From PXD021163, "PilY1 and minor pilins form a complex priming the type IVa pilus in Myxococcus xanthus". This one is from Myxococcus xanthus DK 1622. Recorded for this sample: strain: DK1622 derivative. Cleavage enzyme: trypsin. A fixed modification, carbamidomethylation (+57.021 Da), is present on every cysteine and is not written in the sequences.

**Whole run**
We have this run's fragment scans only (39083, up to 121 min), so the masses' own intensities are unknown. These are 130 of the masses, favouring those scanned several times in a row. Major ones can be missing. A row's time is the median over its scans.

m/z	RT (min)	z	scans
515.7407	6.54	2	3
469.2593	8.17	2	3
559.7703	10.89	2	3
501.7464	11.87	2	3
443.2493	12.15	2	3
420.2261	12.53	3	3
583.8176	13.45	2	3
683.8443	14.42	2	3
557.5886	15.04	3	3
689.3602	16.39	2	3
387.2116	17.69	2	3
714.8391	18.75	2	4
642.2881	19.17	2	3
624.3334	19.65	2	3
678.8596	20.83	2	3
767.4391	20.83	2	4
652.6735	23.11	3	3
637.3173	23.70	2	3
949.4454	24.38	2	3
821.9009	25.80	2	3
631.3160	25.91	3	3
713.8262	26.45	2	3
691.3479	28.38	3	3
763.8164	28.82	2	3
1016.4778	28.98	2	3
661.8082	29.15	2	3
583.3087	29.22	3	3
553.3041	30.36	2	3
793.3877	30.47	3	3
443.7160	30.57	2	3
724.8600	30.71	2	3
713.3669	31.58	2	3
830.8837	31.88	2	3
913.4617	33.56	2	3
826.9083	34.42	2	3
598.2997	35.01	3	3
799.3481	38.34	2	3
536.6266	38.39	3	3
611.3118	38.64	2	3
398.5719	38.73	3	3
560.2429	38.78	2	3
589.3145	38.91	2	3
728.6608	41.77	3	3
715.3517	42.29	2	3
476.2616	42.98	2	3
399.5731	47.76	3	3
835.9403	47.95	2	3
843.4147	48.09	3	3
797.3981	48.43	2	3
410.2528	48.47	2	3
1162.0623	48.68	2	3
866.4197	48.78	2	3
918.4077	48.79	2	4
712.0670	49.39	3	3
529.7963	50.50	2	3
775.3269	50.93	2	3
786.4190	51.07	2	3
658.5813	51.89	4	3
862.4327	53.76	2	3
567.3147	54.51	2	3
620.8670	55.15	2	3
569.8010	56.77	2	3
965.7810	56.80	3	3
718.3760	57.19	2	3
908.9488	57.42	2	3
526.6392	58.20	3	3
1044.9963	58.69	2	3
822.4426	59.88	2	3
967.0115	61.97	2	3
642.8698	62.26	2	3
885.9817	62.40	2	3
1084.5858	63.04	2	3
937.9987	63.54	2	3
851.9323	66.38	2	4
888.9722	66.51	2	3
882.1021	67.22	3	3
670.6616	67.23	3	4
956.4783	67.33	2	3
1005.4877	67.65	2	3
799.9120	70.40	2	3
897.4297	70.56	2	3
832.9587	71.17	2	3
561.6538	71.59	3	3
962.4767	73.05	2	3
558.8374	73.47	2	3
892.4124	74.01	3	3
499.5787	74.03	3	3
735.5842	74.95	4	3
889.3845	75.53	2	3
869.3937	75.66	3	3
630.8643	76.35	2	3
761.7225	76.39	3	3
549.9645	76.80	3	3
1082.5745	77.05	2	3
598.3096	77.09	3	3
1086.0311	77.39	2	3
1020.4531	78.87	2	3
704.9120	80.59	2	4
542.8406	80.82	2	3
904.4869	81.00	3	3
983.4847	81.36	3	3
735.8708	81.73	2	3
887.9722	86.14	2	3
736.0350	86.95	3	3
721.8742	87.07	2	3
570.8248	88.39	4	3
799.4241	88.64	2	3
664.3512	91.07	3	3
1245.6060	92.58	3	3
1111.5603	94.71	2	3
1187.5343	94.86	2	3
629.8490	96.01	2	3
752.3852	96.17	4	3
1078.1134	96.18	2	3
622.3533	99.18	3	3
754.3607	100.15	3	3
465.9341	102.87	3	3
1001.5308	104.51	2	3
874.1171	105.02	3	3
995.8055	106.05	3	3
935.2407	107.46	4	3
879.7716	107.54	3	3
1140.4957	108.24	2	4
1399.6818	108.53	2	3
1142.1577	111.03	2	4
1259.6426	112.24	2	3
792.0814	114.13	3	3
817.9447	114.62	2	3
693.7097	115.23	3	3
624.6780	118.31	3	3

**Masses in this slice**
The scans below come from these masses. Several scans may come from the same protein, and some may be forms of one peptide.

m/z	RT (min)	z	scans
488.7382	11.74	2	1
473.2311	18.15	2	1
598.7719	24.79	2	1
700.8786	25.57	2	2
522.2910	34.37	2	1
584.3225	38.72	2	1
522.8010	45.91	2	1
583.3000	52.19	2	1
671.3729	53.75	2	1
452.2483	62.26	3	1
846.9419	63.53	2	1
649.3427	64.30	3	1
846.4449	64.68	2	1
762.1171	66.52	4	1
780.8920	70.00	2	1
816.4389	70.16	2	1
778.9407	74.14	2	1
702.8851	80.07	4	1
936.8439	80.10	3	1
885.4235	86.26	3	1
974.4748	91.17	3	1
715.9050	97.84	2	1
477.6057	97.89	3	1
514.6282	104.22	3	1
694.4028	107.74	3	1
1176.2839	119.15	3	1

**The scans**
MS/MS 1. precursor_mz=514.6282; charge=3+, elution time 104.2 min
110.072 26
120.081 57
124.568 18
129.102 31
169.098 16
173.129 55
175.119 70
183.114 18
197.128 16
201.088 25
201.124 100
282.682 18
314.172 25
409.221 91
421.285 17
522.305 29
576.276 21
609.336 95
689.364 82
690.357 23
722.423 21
Sequence: EVVEHLLISLFSR - fairly high, 90%
Peak annotations: 110.072 [immonium H]; 120.081 [immonium F]; 175.119 [y1]; 201.124 [a2]; 409.221 [y3]; 522.305 [y4]; 576.276 [b5-H2O]; 609.336 [y5]; 689.364 [b6-H2O]; 722.423 [y6]

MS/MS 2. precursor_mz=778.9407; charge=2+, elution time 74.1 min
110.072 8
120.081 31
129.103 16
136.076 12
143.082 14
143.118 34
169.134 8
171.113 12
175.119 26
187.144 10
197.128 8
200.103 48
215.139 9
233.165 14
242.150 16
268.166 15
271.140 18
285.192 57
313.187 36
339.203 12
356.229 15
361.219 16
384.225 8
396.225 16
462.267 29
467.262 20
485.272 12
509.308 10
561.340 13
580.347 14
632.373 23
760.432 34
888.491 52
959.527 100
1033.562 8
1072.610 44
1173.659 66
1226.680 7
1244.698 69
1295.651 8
Sequence: AAGIATLAQQAVTSVR - high, 99%
Peak annotations: 143.082 [b2]; 143.118 [internal GI-CO]; 171.113 [internal GI]; 175.119 [y1]; 187.144 [internal TL-CO]; 197.128 [internal TL-H2O]; 200.103 [b3]; 215.139 [internal TL]; 242.150 [internal AGI]; 285.192 [a4]; 313.187 [b4]; 356.229 [a5]; 361.219 [y3]; 384.225 [b5]; 462.267 [y4]; 467.262 [b6-H2O]; 485.272 [b6]; 561.340 [y5]; 580.347 [b7-H2O]; 632.373 [y6]; 760.432 [y7]; 888.491 [y8]; 959.527 [y9]; 1072.610 [y10]; 1173.659 [y11]; 1226.680 [y12-H2O]; 1244.698 [y12]

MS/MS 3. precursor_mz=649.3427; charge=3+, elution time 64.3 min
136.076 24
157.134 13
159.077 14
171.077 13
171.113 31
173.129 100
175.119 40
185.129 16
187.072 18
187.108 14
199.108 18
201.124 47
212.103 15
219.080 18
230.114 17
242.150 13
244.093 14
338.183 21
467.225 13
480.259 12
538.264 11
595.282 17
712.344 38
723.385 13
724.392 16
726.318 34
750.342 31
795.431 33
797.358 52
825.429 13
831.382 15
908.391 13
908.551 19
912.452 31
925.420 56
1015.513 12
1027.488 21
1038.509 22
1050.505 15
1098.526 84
Sequence: TPPKTQAALLQAMQEYR - high, 99%
Peak annotations: 136.076 [immonium Y]; 171.113 [a2]; 175.119 [y1]; 199.108 [b2]; 338.183 [y2]; 467.225 [y3]; 595.282 [y4]; 724.392 [b7]; 726.318 [y5]; 795.431 [b8]; 797.358 [y6]; 908.391 [y7-NH3]; 925.420 [y7]; 1038.509 [y8]
Probably mixed in: TVADSLSATFMR, charge 2, m/z 649.83; its peaks: 201.124 [b2]; 712.344 [y6]; 825.429 [y7]; 1027.488 [y9]; 1098.526 [y10]

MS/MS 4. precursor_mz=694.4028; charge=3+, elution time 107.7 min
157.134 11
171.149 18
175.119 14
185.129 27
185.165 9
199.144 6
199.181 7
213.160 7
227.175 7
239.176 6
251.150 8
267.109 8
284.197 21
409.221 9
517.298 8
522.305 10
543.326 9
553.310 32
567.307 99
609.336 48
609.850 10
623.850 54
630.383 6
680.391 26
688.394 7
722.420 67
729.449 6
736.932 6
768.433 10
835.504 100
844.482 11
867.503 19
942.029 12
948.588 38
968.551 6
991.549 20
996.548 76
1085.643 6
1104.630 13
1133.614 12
Relative to scan 1, the neutral mass is about 539.32 Da heavier. Shared peaks include scan 1's y1, y3, y4, y5 and y6.
Sequence: VVGQREVVEHLLISLFSR - high, 99%
Peak annotations: 171.149 [a2]; 175.119 [y1]; 199.144 [b2]; 199.181 [internal LL-CO]; 227.175 [internal LL]; 251.150 [internal HL]; 267.109 [internal EH]; 409.221 [y3]; 522.305 [y4]; 543.326 [y9^2+]; 567.307 [b10^2+]; 609.336 [y5]; 623.850 [b11^2+]; 680.391 [b12^2+]; 688.394 [parent-H2O^3+]; 722.420 [y6]; 736.932 [b13^2+]; 768.433 [b7]; 835.504 [y7]; 867.503 [b8]; 942.029 [y16^2+]; 948.588 [y8]; 968.551 [a9]; 996.548 [b9]; 1085.643 [y9]; 1133.614 [b10]
Probably mixed in: LAVLFDVLLEQK, charge 2, m/z 694.42; its peaks: 185.129 [b2]; 284.197 [b3]; 517.298 [y4]; 630.383 [y5]; 729.449 [y6]; 844.482 [y7]; 991.549 [y8]; 1104.630 [y9]

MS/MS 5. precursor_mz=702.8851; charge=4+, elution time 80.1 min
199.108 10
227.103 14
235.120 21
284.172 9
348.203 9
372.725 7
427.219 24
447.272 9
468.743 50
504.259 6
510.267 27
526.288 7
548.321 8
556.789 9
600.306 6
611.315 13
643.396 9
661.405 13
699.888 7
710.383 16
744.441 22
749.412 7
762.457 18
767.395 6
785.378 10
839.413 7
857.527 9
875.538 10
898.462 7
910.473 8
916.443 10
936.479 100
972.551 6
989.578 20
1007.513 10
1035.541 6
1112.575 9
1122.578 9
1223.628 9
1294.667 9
Sequence: PHIVTLTLNPTIDVATSVPEVTPEHK - high, 99%
Peak annotations: 199.108 [internal PT]; 227.103 [internal PE]; 235.120 [b2]; 284.172 [y2]; 348.203 [b3]; 372.725 [b7-H2O^2+]; 427.219 [internal PTID]; 447.272 [b4]; 468.743 [y8^2+]; 510.267 [y4]; 526.288 [internal PTIDV]; 548.321 [b5]; 611.315 [y5]; 643.396 [b6-H2O]; 661.405 [b6]; 699.888 [b13-NH3^2+]; 710.383 [y6]; 744.441 [b7-H2O]; 762.457 [b7]; 857.527 [b8-H2O]; 875.538 [b8]; 910.473 [y17^2+]; 936.479 [y8]; 972.551 [b9-NH3]; 989.578 [b9]; 1035.541 [y9]; 1122.578 [y10]; 1223.628 [y11]; 1294.667 [y12]

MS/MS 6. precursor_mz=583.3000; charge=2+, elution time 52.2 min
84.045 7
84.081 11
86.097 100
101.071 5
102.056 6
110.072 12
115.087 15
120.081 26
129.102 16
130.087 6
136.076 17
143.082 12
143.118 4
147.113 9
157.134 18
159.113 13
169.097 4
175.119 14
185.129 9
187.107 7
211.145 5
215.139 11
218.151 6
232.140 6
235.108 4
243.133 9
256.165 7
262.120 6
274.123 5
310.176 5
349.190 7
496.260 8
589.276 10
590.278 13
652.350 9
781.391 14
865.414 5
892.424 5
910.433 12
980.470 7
Sequence: AALEEGVFMAK - high, 99%
Peak annotations: 84.045 [immonium E-H2O]; 84.081 [immonium K-NH3]; 86.097 [immonium L/I]; 102.056 [immonium E]; 115.087 [a2]; 120.081 [immonium F]; 129.102 [y1-H2O]; 130.087 [y1-NH3]; 143.082 [b2]; 147.113 [y1]; 157.134 [internal AL-CO]; 185.129 [internal AL]; 215.139 [internal LE-CO]; 218.151 [y2]; 243.133 [internal LE]; 256.165 [b3]; 349.190 [y3]; 496.260 [y4]; 652.350 [y6]; 781.391 [y7]; 892.424 [y8-H2O]; 910.433 [y8]

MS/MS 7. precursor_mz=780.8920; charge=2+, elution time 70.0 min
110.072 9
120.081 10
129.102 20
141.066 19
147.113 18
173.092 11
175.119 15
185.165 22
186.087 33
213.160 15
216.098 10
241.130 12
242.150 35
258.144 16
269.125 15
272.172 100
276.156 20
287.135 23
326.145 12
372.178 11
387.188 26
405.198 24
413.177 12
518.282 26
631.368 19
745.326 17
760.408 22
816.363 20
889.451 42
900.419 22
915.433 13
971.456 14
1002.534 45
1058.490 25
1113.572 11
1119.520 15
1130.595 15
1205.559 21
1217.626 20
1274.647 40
Sequence: GGATGSQLEELLEEK - high, 99%
Peak annotations: 129.102 [y1-H2O]; 147.113 [y1]; 173.092 [internal AT]; 186.087 [b3]; 216.098 [internal SQ]; 242.150 [internal QL]; 258.144 [y2-H2O]; 269.125 [b4-H2O]; 276.156 [y2]; 287.135 [b4]; 326.145 [b5-H2O]; 372.178 [internal LEE]; 387.188 [y3-H2O]; 405.198 [y3]; 413.177 [b6-H2O]; 518.282 [y4]; 631.368 [y5]; 760.408 [y6]; 889.451 [y7]; 1002.534 [y8]; 1113.572 [y9-NH3]; 1130.595 [y9]; 1217.626 [y10]; 1274.647 [y11]
Probably mixed in: LVTEGFVAGWDDPR, charge 2, m/z 781.39; its peaks: 175.119 [y1]; 213.160 [b2]; 272.172 [y2]; 745.326 [y6]; 816.363 [y7]; 915.433 [y8]; 1119.520 [y10]

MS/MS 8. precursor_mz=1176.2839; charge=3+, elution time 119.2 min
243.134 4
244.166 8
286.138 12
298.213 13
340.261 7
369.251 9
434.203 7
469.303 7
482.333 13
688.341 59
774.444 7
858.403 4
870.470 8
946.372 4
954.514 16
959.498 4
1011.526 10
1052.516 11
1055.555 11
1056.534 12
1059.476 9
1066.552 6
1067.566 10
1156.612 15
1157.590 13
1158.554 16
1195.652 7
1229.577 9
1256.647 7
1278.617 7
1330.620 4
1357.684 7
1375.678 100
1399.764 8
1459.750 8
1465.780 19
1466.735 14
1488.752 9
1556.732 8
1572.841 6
Sequence: LIALALDEDLGAAGDVTSQALIPPDYEGSAELVAK with an M+1 precursor - fairly high, 90%
Peak annotations: 243.134 [internal EL]; 286.138 [internal DLG]; 298.213 [b3]; 369.251 [internal IALA]; 482.333 [b5]; 688.341 [y13^2+]; 774.444 [y8]; 954.514 [b9]; 1066.552 [y10]; 1157.590 [y23-NH3^2+]; 1195.652 [b12]; 1278.617 [y12]; 1357.684 [y13-H2O]; 1375.678 [y13]; 1488.752 [y14]

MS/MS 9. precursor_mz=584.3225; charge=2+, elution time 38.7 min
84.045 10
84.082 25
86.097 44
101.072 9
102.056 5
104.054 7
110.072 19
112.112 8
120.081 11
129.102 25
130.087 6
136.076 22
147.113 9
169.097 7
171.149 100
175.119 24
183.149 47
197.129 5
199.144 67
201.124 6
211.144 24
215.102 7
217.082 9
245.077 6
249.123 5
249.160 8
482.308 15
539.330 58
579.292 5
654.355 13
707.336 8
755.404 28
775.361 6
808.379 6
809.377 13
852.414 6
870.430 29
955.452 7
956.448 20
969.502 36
Sequence: VVVDTN(+0.98)GPPLR - high, 99%
Peak annotations: 86.097 [immonium L/I]; 171.149 [a2]; 175.119 [y1]; 183.149 [internal PL-CO]; 199.144 [b2]; 211.144 [internal PL]; 215.102 [internal VD]; 217.082 [internal DT]; 482.308 [y4]; 539.330 [y5]; 654.355 [y6]; 755.404 [y7]; 852.414 [y8-H2O]; 870.430 [y8]; 969.502 [y9]

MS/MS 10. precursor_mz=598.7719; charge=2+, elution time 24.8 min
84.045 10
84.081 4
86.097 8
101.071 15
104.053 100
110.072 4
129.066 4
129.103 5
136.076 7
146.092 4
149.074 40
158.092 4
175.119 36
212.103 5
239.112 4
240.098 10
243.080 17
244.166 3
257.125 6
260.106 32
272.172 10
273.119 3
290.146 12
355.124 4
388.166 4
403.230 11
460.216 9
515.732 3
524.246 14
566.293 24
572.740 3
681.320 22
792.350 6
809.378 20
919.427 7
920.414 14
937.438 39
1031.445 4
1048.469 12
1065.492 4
Sequence: MQQQDYLDR - high, 99%
Peak annotations: 84.045 [immonium Q-NH3]; 86.097 [immonium L/I]; 101.071 [immonium Q]; 104.053 [immonium M]; 136.076 [immonium Y]; 158.092 [y1-NH3]; 175.119 [y1]; 243.080 [b2-NH3]; 257.125 [internal QQ]; 260.106 [b2]; 273.119 [y2-NH3]; 290.146 [y2]; 388.166 [b3]; 403.230 [y3]; 460.216 [y7-H2O^2+]; 524.246 [y8-H2O^2+]; 566.293 [y4]; 681.320 [y5]; 792.350 [y6-NH3]; 809.378 [y6]; 919.427 [y7-H2O]; 920.414 [y7-NH3]; 937.438 [y7]; 1048.469 [y8-NH3]; 1065.492 [y8]

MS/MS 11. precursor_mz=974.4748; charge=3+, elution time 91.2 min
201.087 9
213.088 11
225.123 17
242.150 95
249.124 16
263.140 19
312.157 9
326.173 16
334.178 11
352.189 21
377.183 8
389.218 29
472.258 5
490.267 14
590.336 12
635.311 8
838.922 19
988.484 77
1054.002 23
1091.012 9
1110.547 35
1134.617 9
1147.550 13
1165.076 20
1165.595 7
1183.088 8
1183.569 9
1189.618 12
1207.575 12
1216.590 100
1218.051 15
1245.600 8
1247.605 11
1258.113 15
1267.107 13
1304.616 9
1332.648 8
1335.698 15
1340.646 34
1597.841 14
Sequence: IQFTPDLMPSDITGTDILEEDRTTGR - fairly high, 90%
Peak annotations: 213.088 [internal PD]; 225.123 [b2-NH3]; 242.150 [b2]; 249.124 [internal FT]; 326.173 [internal PDL]; 377.183 [internal QFT]; 389.218 [b3]; 472.258 [b4-H2O]; 490.267 [b4]; 590.336 [y5]; 838.922 [y15^2+]; 988.484 [y18^2+]; 1054.002 [y19^2+]; 1110.547 [y20^2+]; 1189.618 [y10]; 1207.575 [y22-H2O^2+]; 1216.590 [y22^2+]; 1258.113 [y23-H2O^2+]; 1267.107 [y23^2+]; 1340.646 [y24^2+]

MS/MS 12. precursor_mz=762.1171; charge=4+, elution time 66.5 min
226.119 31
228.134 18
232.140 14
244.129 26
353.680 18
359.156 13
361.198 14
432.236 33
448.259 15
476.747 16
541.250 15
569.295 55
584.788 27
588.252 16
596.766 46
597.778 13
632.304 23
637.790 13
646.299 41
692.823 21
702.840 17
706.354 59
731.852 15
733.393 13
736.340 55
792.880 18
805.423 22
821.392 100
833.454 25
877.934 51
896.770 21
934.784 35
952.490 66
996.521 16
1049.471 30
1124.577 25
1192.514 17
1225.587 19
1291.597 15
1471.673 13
Sequence: no confident match
Some peaks fit a peptide that may have been co-isolated: VEGHYYAATGIGAYSQAVGIMK, charge 3, m/z 762.71; its peaks: 448.259 [y4]; 833.454 [y8]; 996.521 [y9]; 1049.471 [b10]; 1124.577 [y11]

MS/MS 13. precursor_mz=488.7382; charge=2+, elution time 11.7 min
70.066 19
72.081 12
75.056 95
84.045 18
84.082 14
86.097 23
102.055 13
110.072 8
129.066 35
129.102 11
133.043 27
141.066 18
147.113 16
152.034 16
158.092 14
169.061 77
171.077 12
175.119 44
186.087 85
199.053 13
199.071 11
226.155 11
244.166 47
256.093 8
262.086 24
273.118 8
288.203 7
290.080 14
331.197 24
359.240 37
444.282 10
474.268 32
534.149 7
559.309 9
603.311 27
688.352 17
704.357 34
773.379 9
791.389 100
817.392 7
Sequence: GQSTEDALR - high, 99%
Peak annotations: 84.045 [immonium E-H2O]; 86.097 [immonium L/I]; 102.055 [immonium E]; 158.092 [a2]; 169.061 [b2-NH3]; 175.119 [y1]; 186.087 [b2]; 256.093 [b3-NH3]; 273.118 [b3]; 288.203 [y2]; 359.240 [y3]; 474.268 [y4]; 603.311 [y5]; 704.357 [y6]; 773.379 [y7-H2O]; 791.389 [y7]
Probably mixed in: CEEDISPK, charge 2, m/z 489.22; its peaks: 147.113 [y1]; 244.166 [y2]; 290.080 [b2]; 331.197 [y3]; 444.282 [y4]; 534.149 [b4]; 559.309 [y5]; 688.352 [y6]; 817.392 [y7]

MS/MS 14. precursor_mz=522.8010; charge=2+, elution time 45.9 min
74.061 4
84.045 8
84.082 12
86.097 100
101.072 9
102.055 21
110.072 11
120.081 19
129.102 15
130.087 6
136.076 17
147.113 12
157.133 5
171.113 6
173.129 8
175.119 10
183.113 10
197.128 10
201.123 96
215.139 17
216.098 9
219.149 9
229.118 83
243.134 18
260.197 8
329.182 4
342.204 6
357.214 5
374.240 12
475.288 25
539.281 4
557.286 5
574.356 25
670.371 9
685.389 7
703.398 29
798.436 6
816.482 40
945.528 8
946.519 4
Sequence: VEIEVTNLK - high, 99%
Peak annotations: 74.061 [immonium T]; 84.045 [immonium E-H2O]; 84.082 [immonium K-NH3]; 86.097 [immonium L/I]; 102.055 [immonium E]; 129.102 [y1-H2O]; 130.087 [y1-NH3]; 147.113 [y1]; 201.123 [a2]; 215.139 [internal EI-CO]; 216.098 [internal TN]; 229.118 [b2]; 243.134 [internal EI]; 260.197 [y2]; 329.182 [internal TNL]; 342.204 [b3]; 357.214 [y3-NH3]; 374.240 [y3]; 475.288 [y4]; 574.356 [y5]; 685.389 [y6-H2O]; 703.398 [y6]; 816.482 [y7]; 945.528 [y8]

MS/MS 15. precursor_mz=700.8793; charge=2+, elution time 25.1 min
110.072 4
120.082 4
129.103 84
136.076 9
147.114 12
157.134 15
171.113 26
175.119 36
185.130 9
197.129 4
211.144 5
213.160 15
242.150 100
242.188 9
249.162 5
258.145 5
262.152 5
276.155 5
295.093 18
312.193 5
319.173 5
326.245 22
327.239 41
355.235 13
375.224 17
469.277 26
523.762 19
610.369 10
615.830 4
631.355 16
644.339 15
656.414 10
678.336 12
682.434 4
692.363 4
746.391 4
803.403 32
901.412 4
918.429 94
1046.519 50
Sequence: no confident match

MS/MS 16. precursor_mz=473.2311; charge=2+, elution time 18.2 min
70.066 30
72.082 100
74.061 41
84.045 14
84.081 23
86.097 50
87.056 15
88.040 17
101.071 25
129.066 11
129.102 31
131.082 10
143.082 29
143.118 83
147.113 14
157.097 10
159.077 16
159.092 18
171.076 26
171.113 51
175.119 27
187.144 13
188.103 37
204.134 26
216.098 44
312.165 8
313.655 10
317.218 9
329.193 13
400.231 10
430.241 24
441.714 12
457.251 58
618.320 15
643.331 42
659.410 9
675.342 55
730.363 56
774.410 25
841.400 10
Sequence: NTSWGAGPR - high, 99%
Peak annotations: 70.066 [immonium P]; 74.061 [immonium T]; 87.056 [a1]; 159.092 [immonium W]; 175.119 [y1]; 188.103 [a2]; 216.098 [b2]; 312.165 [y3-NH3]; 313.655 [y6-NH3^2+]; 329.193 [y3]; 400.231 [y4]; 457.251 [y5]; 643.331 [y6]; 730.363 [y7]

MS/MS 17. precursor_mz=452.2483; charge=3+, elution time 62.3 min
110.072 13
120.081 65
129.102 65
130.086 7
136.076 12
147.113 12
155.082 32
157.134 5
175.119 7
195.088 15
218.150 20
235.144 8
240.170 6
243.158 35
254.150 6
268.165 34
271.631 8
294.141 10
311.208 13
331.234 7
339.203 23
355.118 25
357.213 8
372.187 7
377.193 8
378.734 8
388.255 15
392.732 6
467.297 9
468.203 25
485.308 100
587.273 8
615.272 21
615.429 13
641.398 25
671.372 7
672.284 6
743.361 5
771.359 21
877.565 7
Sequence: GHCLFVGVPGLAK - high, 99%
Peak annotations: 110.072 [immonium H]; 120.081 [immonium F]; 129.102 [y1-H2O]; 130.086 [y1-NH3]; 147.113 [y1]; 155.082 [internal PG]; 195.088 [b2]; 218.150 [y2]; 243.158 [y5^2+]; 254.150 [internal GVP]; 268.165 [internal PGL]; 331.234 [y3]; 339.203 [internal PGLA]; 355.118 [b3]; 388.255 [y4]; 468.203 [b4]; 485.308 [y5]; 587.273 [a5]; 615.272 [b5]; 641.398 [y7]; 743.361 [a7]; 771.359 [b7]

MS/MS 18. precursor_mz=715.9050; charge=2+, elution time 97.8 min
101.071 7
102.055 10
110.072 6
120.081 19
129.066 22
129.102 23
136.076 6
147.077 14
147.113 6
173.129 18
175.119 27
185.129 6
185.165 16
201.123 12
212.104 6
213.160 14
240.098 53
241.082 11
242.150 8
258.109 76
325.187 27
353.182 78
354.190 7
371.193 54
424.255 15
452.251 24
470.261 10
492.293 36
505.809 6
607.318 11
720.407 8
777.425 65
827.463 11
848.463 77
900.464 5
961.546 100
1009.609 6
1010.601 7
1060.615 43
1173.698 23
Sequence: EQLVLAGLDAFVR - high, 99%
Peak annotations: 101.071 [immonium Q]; 102.055 [a1]; 120.081 [immonium F]; 129.066 [internal AG]; 175.119 [y1]; 185.129 [internal LA]; 185.165 [internal LV-CO]; 213.160 [internal LV]; 240.098 [b2-H2O]; 241.082 [b2-NH3]; 242.150 [internal QL]; 258.109 [b2]; 353.182 [b3-H2O]; 371.193 [b3]; 452.251 [b4-H2O]; 470.261 [b4]; 492.293 [y4]; 607.318 [y5]; 720.407 [y6]; 777.425 [y7]; 848.463 [y8]; 961.546 [y9]; 1060.615 [y10]; 1173.698 [y11]

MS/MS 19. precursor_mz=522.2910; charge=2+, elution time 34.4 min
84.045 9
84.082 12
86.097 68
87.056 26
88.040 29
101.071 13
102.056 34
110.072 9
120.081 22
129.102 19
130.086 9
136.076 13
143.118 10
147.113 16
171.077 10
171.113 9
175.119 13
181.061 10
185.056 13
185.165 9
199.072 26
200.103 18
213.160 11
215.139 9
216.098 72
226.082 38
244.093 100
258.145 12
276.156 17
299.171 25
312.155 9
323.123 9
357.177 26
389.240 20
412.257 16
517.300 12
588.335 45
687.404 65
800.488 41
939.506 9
Sequence: NEIVAQIEK - high, 99%
Peak annotations: 84.045 [immonium E-H2O]; 84.082 [immonium K-NH3]; 86.097 [immonium L/I]; 87.056 [a1]; 101.071 [immonium Q]; 102.056 [immonium E]; 129.102 [y1-H2O]; 130.086 [y1-NH3]; 143.118 [internal VA-CO]; 147.113 [y1]; 171.113 [internal VA]; 185.165 [internal IV-CO]; 200.103 [internal AQ]; 213.160 [internal IV]; 216.098 [a2]; 226.082 [b2-H2O]; 244.093 [b2]; 258.145 [y2-H2O]; 276.156 [y2]; 299.171 [internal VAQ]; 357.177 [b3]; 389.240 [y3]; 412.257 [internal IVAQ]; 517.300 [y4]; 588.335 [y5]; 687.404 [y6]; 800.488 [y7]

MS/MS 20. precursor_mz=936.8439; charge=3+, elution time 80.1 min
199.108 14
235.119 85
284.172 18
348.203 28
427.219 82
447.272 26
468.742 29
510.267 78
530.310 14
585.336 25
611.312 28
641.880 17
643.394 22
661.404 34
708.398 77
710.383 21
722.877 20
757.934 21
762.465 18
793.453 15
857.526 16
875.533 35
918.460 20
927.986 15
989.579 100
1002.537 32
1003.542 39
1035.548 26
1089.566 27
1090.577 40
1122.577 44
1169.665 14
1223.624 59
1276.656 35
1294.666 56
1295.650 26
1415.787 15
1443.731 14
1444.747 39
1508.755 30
Same neutral mass as scan 5, in a different charge state and at about the same time. Recurring here: that scan's y4, y5, y6, y8^2+, y9, y10, y11 and y12.
Sequence: PHIVTLTLNPTIDVATSVPEVTPEHK - high, 99%
Peak annotations: 199.108 [internal PT]; 235.119 [b2]; 284.172 [y2]; 348.203 [b3]; 427.219 [internal PTID]; 447.272 [b4]; 468.742 [y8^2+]; 510.267 [y4]; 530.310 [b5-H2O]; 585.336 [b11-H2O^2+]; 611.312 [y5]; 641.880 [b12-H2O^2+]; 643.394 [b6-H2O]; 661.404 [b6]; 708.398 [b13^2+]; 710.383 [y6]; 757.934 [b14^2+]; 793.453 [b15^2+]; 857.526 [b8-H2O]; 875.533 [b8]; 918.460 [y8-H2O]; 989.579 [b9]; 1035.548 [y9]; 1122.577 [y10]; 1169.665 [b11-H2O]; 1223.624 [y11]; 1276.656 [y12-H2O]; 1294.666 [y12]; 1415.787 [b13]; 1508.755 [y14]

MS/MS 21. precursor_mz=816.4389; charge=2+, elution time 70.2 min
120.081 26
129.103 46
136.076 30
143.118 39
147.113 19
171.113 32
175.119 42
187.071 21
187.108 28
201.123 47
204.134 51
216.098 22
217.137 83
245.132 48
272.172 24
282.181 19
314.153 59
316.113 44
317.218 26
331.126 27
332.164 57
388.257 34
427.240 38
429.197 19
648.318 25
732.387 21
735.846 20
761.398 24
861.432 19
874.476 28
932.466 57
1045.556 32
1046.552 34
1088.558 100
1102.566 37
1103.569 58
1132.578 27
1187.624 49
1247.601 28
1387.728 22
Sequence: MLSLVSQQDEIALGK - high, 99%
Peak annotations: 129.103 [y1-H2O]; 143.118 [internal LG-CO]; 147.113 [y1]; 171.113 [internal LG]; 187.108 [y2-NH3]; 201.123 [internal LS]; 204.134 [y2]; 216.098 [internal SQ]; 217.137 [a2]; 245.132 [b2]; 314.153 [b3-H2O]; 317.218 [y3]; 332.164 [b3]; 388.257 [y4]; 427.240 [b4-H2O]; 429.197 [internal DEIA]; 1088.558 [y10]; 1187.624 [y11]

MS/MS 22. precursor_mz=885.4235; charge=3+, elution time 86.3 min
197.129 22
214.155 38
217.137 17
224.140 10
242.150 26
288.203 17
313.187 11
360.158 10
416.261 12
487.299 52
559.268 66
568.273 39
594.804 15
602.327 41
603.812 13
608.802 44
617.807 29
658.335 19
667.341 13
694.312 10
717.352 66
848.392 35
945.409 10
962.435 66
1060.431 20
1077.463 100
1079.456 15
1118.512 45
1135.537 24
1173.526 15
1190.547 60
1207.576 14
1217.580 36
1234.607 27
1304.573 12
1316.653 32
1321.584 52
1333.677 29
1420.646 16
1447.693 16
Sequence: QLAEAIEHGADVVMLDNMDDAQIR - high, 99%
Peak annotations: 214.155 [a2]; 224.140 [b2-H2O]; 242.150 [b2]; 288.203 [y2]; 313.187 [b3]; 360.158 [internal MLD]; 416.261 [y3]; 487.299 [y4]; 559.268 [b11-H2O^2+]; 568.273 [b11^2+]; 602.327 [y5]; 608.802 [b12-H2O^2+]; 617.807 [b12^2+]; 658.335 [b13-H2O^2+]; 667.341 [b13^2+]; 717.352 [y6]; 848.392 [y7]; 945.409 [y8-NH3]; 962.435 [y8]; 1060.431 [y9-NH3]; 1077.463 [y9]; 1118.512 [b11-NH3]; 1135.537 [b11]; 1173.526 [y10-NH3]; 1190.547 [y10]; 1217.580 [b12-NH3]; 1234.607 [b12]; 1316.653 [b13-NH3]; 1321.584 [y11]; 1333.677 [b13]; 1420.646 [y12]; 1447.693 [b14-NH3]

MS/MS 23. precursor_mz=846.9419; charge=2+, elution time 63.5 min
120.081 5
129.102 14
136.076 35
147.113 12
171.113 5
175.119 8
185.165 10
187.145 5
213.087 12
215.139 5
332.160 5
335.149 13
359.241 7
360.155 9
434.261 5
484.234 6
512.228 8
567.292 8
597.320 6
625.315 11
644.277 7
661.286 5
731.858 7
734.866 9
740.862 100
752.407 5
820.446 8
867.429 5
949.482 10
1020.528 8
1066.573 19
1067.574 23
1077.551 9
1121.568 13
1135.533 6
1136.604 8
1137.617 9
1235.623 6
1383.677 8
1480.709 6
Sequence: VLPN(+0.98)FTAESEGITSVK - high, 98%
Peak annotations: 120.081 [immonium F]; 129.102 [y1-H2O]; 147.113 [y1]; 171.113 [internal GI]; 185.165 [a2]; 187.145 [internal IT-CO]; 213.087 [internal PN(+0.98)]; 215.139 [internal IT]; 360.155 [internal PN(+0.98)F]; 434.261 [y4]; 661.286 [internal PN(+0.98)FTAE]; 731.858 [y14-H2O^2+]; 740.862 [y14^2+]; 820.446 [y8]; 949.482 [y9]; 1020.528 [y10]; 1121.568 [y11]; 1383.677 [y13]; 1480.709 [y14]

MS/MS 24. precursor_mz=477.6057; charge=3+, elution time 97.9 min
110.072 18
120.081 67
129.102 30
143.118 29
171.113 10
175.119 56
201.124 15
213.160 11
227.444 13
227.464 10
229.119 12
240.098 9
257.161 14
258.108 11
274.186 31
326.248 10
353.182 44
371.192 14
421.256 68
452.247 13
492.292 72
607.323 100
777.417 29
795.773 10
The same neutral mass as scan 18, in a different charge state and at about the same time. The peaks in common include that scan's b2, b3, y1, y4, y5 and y7.
Sequence: EQLVLAGLDAFVR - high, 99%
Peak annotations: 120.081 [immonium F]; 143.118 [internal GL-CO]; 171.113 [internal GL]; 175.119 [y1]; 201.124 [internal LD-CO]; 213.160 [internal LV]; 229.119 [internal LD]; 240.098 [b2-H2O]; 257.161 [y2-NH3]; 258.108 [b2]; 274.186 [y2]; 353.182 [b3-H2O]; 371.192 [b3]; 421.256 [y3]; 452.247 [b4-H2O]; 492.292 [y4]; 607.323 [y5]; 777.417 [y7]

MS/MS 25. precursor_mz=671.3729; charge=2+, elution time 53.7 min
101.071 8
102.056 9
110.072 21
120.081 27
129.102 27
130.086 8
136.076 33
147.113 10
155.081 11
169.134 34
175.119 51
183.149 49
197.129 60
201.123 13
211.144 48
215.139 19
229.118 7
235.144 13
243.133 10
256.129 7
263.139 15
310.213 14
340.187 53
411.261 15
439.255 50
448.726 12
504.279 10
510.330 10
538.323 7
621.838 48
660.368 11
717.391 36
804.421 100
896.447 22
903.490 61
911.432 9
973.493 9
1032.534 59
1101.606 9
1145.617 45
Sequence: VPLEVSGGVTLDR - high, 99%
Peak annotations: 102.056 [immonium E]; 169.134 [a2]; 175.119 [y1]; 183.149 [internal PL-CO]; 197.129 [b2]; 201.123 [internal VT]; 211.144 [internal PL]; 215.139 [internal TL]; 229.118 [internal EV]; 243.133 [internal LE]; 310.213 [b3]; 340.187 [internal PLE]; 411.261 [a4]; 439.255 [b4]; 504.279 [y4]; 510.330 [a5]; 538.323 [b5]; 621.838 [y12^2+]; 660.368 [y6]; 717.391 [y7]; 804.421 [y8]; 903.490 [y9]; 1032.534 [y10]; 1145.617 [y11]

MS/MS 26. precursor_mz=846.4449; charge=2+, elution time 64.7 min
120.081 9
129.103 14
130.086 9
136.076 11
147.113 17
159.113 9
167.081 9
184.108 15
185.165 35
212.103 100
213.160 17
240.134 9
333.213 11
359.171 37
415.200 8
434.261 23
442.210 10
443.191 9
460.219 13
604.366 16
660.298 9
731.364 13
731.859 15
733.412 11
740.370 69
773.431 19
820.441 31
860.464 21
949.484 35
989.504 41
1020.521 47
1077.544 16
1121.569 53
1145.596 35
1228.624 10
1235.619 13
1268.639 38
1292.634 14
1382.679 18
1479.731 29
Against scan 23, the neutral mass is about 0.99 Da lighter. Shared peaks include scan 23's y1, y4, y8, y9, y10 and y11. Moved by the same mass, divided by the ion's charge: scan 23's y13 to 1382.679, y14 to 1479.731, y14^2+ to 740.370.
Sequence: VLPNFTAESEGITSVK - high, 99%
Peak annotations: 120.081 [immonium F]; 129.103 [y1-H2O]; 130.086 [y1-NH3]; 147.113 [y1]; 184.108 [internal PN-CO]; 185.165 [a2]; 212.103 [internal PN]; 213.160 [b2]; 333.213 [y3]; 359.171 [internal PNF]; 434.261 [y4]; 460.219 [internal PNFT]; 604.366 [y6]; 660.298 [internal PNFTAE]; 731.364 [y14-H2O^2+]; 731.859 [y14-NH3^2+]; 733.412 [y7]; 740.370 [y14^2+]; 820.441 [y8]; 949.484 [y9]; 1020.521 [y10]; 1121.569 [y11]; 1268.639 [y12]; 1382.679 [y13]; 1479.731 [y14]

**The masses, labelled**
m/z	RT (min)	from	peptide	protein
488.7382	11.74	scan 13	GQSTEDALR	pfkB
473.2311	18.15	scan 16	NTSWGAGPR	ATPase, AAA family (Q1CXZ5)
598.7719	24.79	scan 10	MQQQDYLDR	nadC
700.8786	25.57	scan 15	unknown	-
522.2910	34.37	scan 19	NEIVAQIEK	ATPase, AAA family (Q1CXZ5)
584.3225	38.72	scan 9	VVVDTN(+0.98)GPPLR	pfkB
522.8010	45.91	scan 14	VEIEVTNLK	nadC
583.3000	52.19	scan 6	AALEEGVFMAK	pfkB
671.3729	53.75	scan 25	VPLEVSGGVTLDR	nadC
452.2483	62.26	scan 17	GHCLFVGVPGLAK	ATPase, AAA family (Q1CXZ5)
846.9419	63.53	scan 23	VLPN(+0.98)FTAESEGITSVK	ATPase, AAA family (Q1CXZ5)
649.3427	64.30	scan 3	TPPKTQAALLQAMQEYR	ATPase, AAA family (Q1CXZ5)
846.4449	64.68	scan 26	VLPNFTAESEGITSVK	ATPase, AAA family (Q1CXZ5)
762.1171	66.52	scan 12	unknown	-
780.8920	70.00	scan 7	GGATGSQLEELLEEK	pfkB
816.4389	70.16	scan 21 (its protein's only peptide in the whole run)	MLSLVSQQDEIALGK	Peptidase, M48 family (Q1CYG4) (rests on one peptide)
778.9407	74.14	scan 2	AAGIATLAQQAVTSVR	nadC
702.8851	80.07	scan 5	PHIVTLTLNPTIDVATSVPEVTPEHK	pfkB
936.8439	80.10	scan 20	PHIVTLTLNPTIDVATSVPEVTPEHK	pfkB
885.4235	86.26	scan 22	QLAEAIEHGADVVMLDNMDDAQIR	nadC
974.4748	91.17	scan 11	IQFTPDLMPSDITGTDILEEDRTTGR	ATPase, AAA family (Q1CXZ5)
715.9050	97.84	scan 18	EQLVLAGLDAFVR	nadC
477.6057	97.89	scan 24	EQLVLAGLDAFVR	nadC
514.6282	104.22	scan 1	EVVEHLLISLFSR	ATPase, AAA family (Q1CXZ5)
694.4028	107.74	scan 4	VVGQREVVEHLLISLFSR	ATPase, AAA family (Q1CXZ5)
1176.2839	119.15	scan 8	LIALALDEDLGAAGDVTSQALIPPDYEGSAELVAK with an M+1 precursor	nadC

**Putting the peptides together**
- Scans 1, 3, 4, 11, 16, 17, 19, 23 and 26: 8 peptides of ATPase, AAA family (MXAN_6610, Q1CXZ5). These scans cover residues 30-38, 40-70, 88-113, 136-152, 270-278 and 316-331 of its 342 residues.
- Scans 2, 8, 10, 14, 18, 22, 24 and 25: 7 peptides of Probable nicotinate-nucleotide pyrophosphorylase [carboxylating] (nadC, Q1D3Z3). These scans cover residues 1-57, 108-123, 194-226 and 236-248 of its 294 residues.
- Scans 5, 6, 7, 9, 13 and 20: 5 peptides of 6-phosphofructokinase (pfkB, Q1D9T1). These scans cover residues 2-27, 62-76, 164-185 and 269-277 of its 315 residues.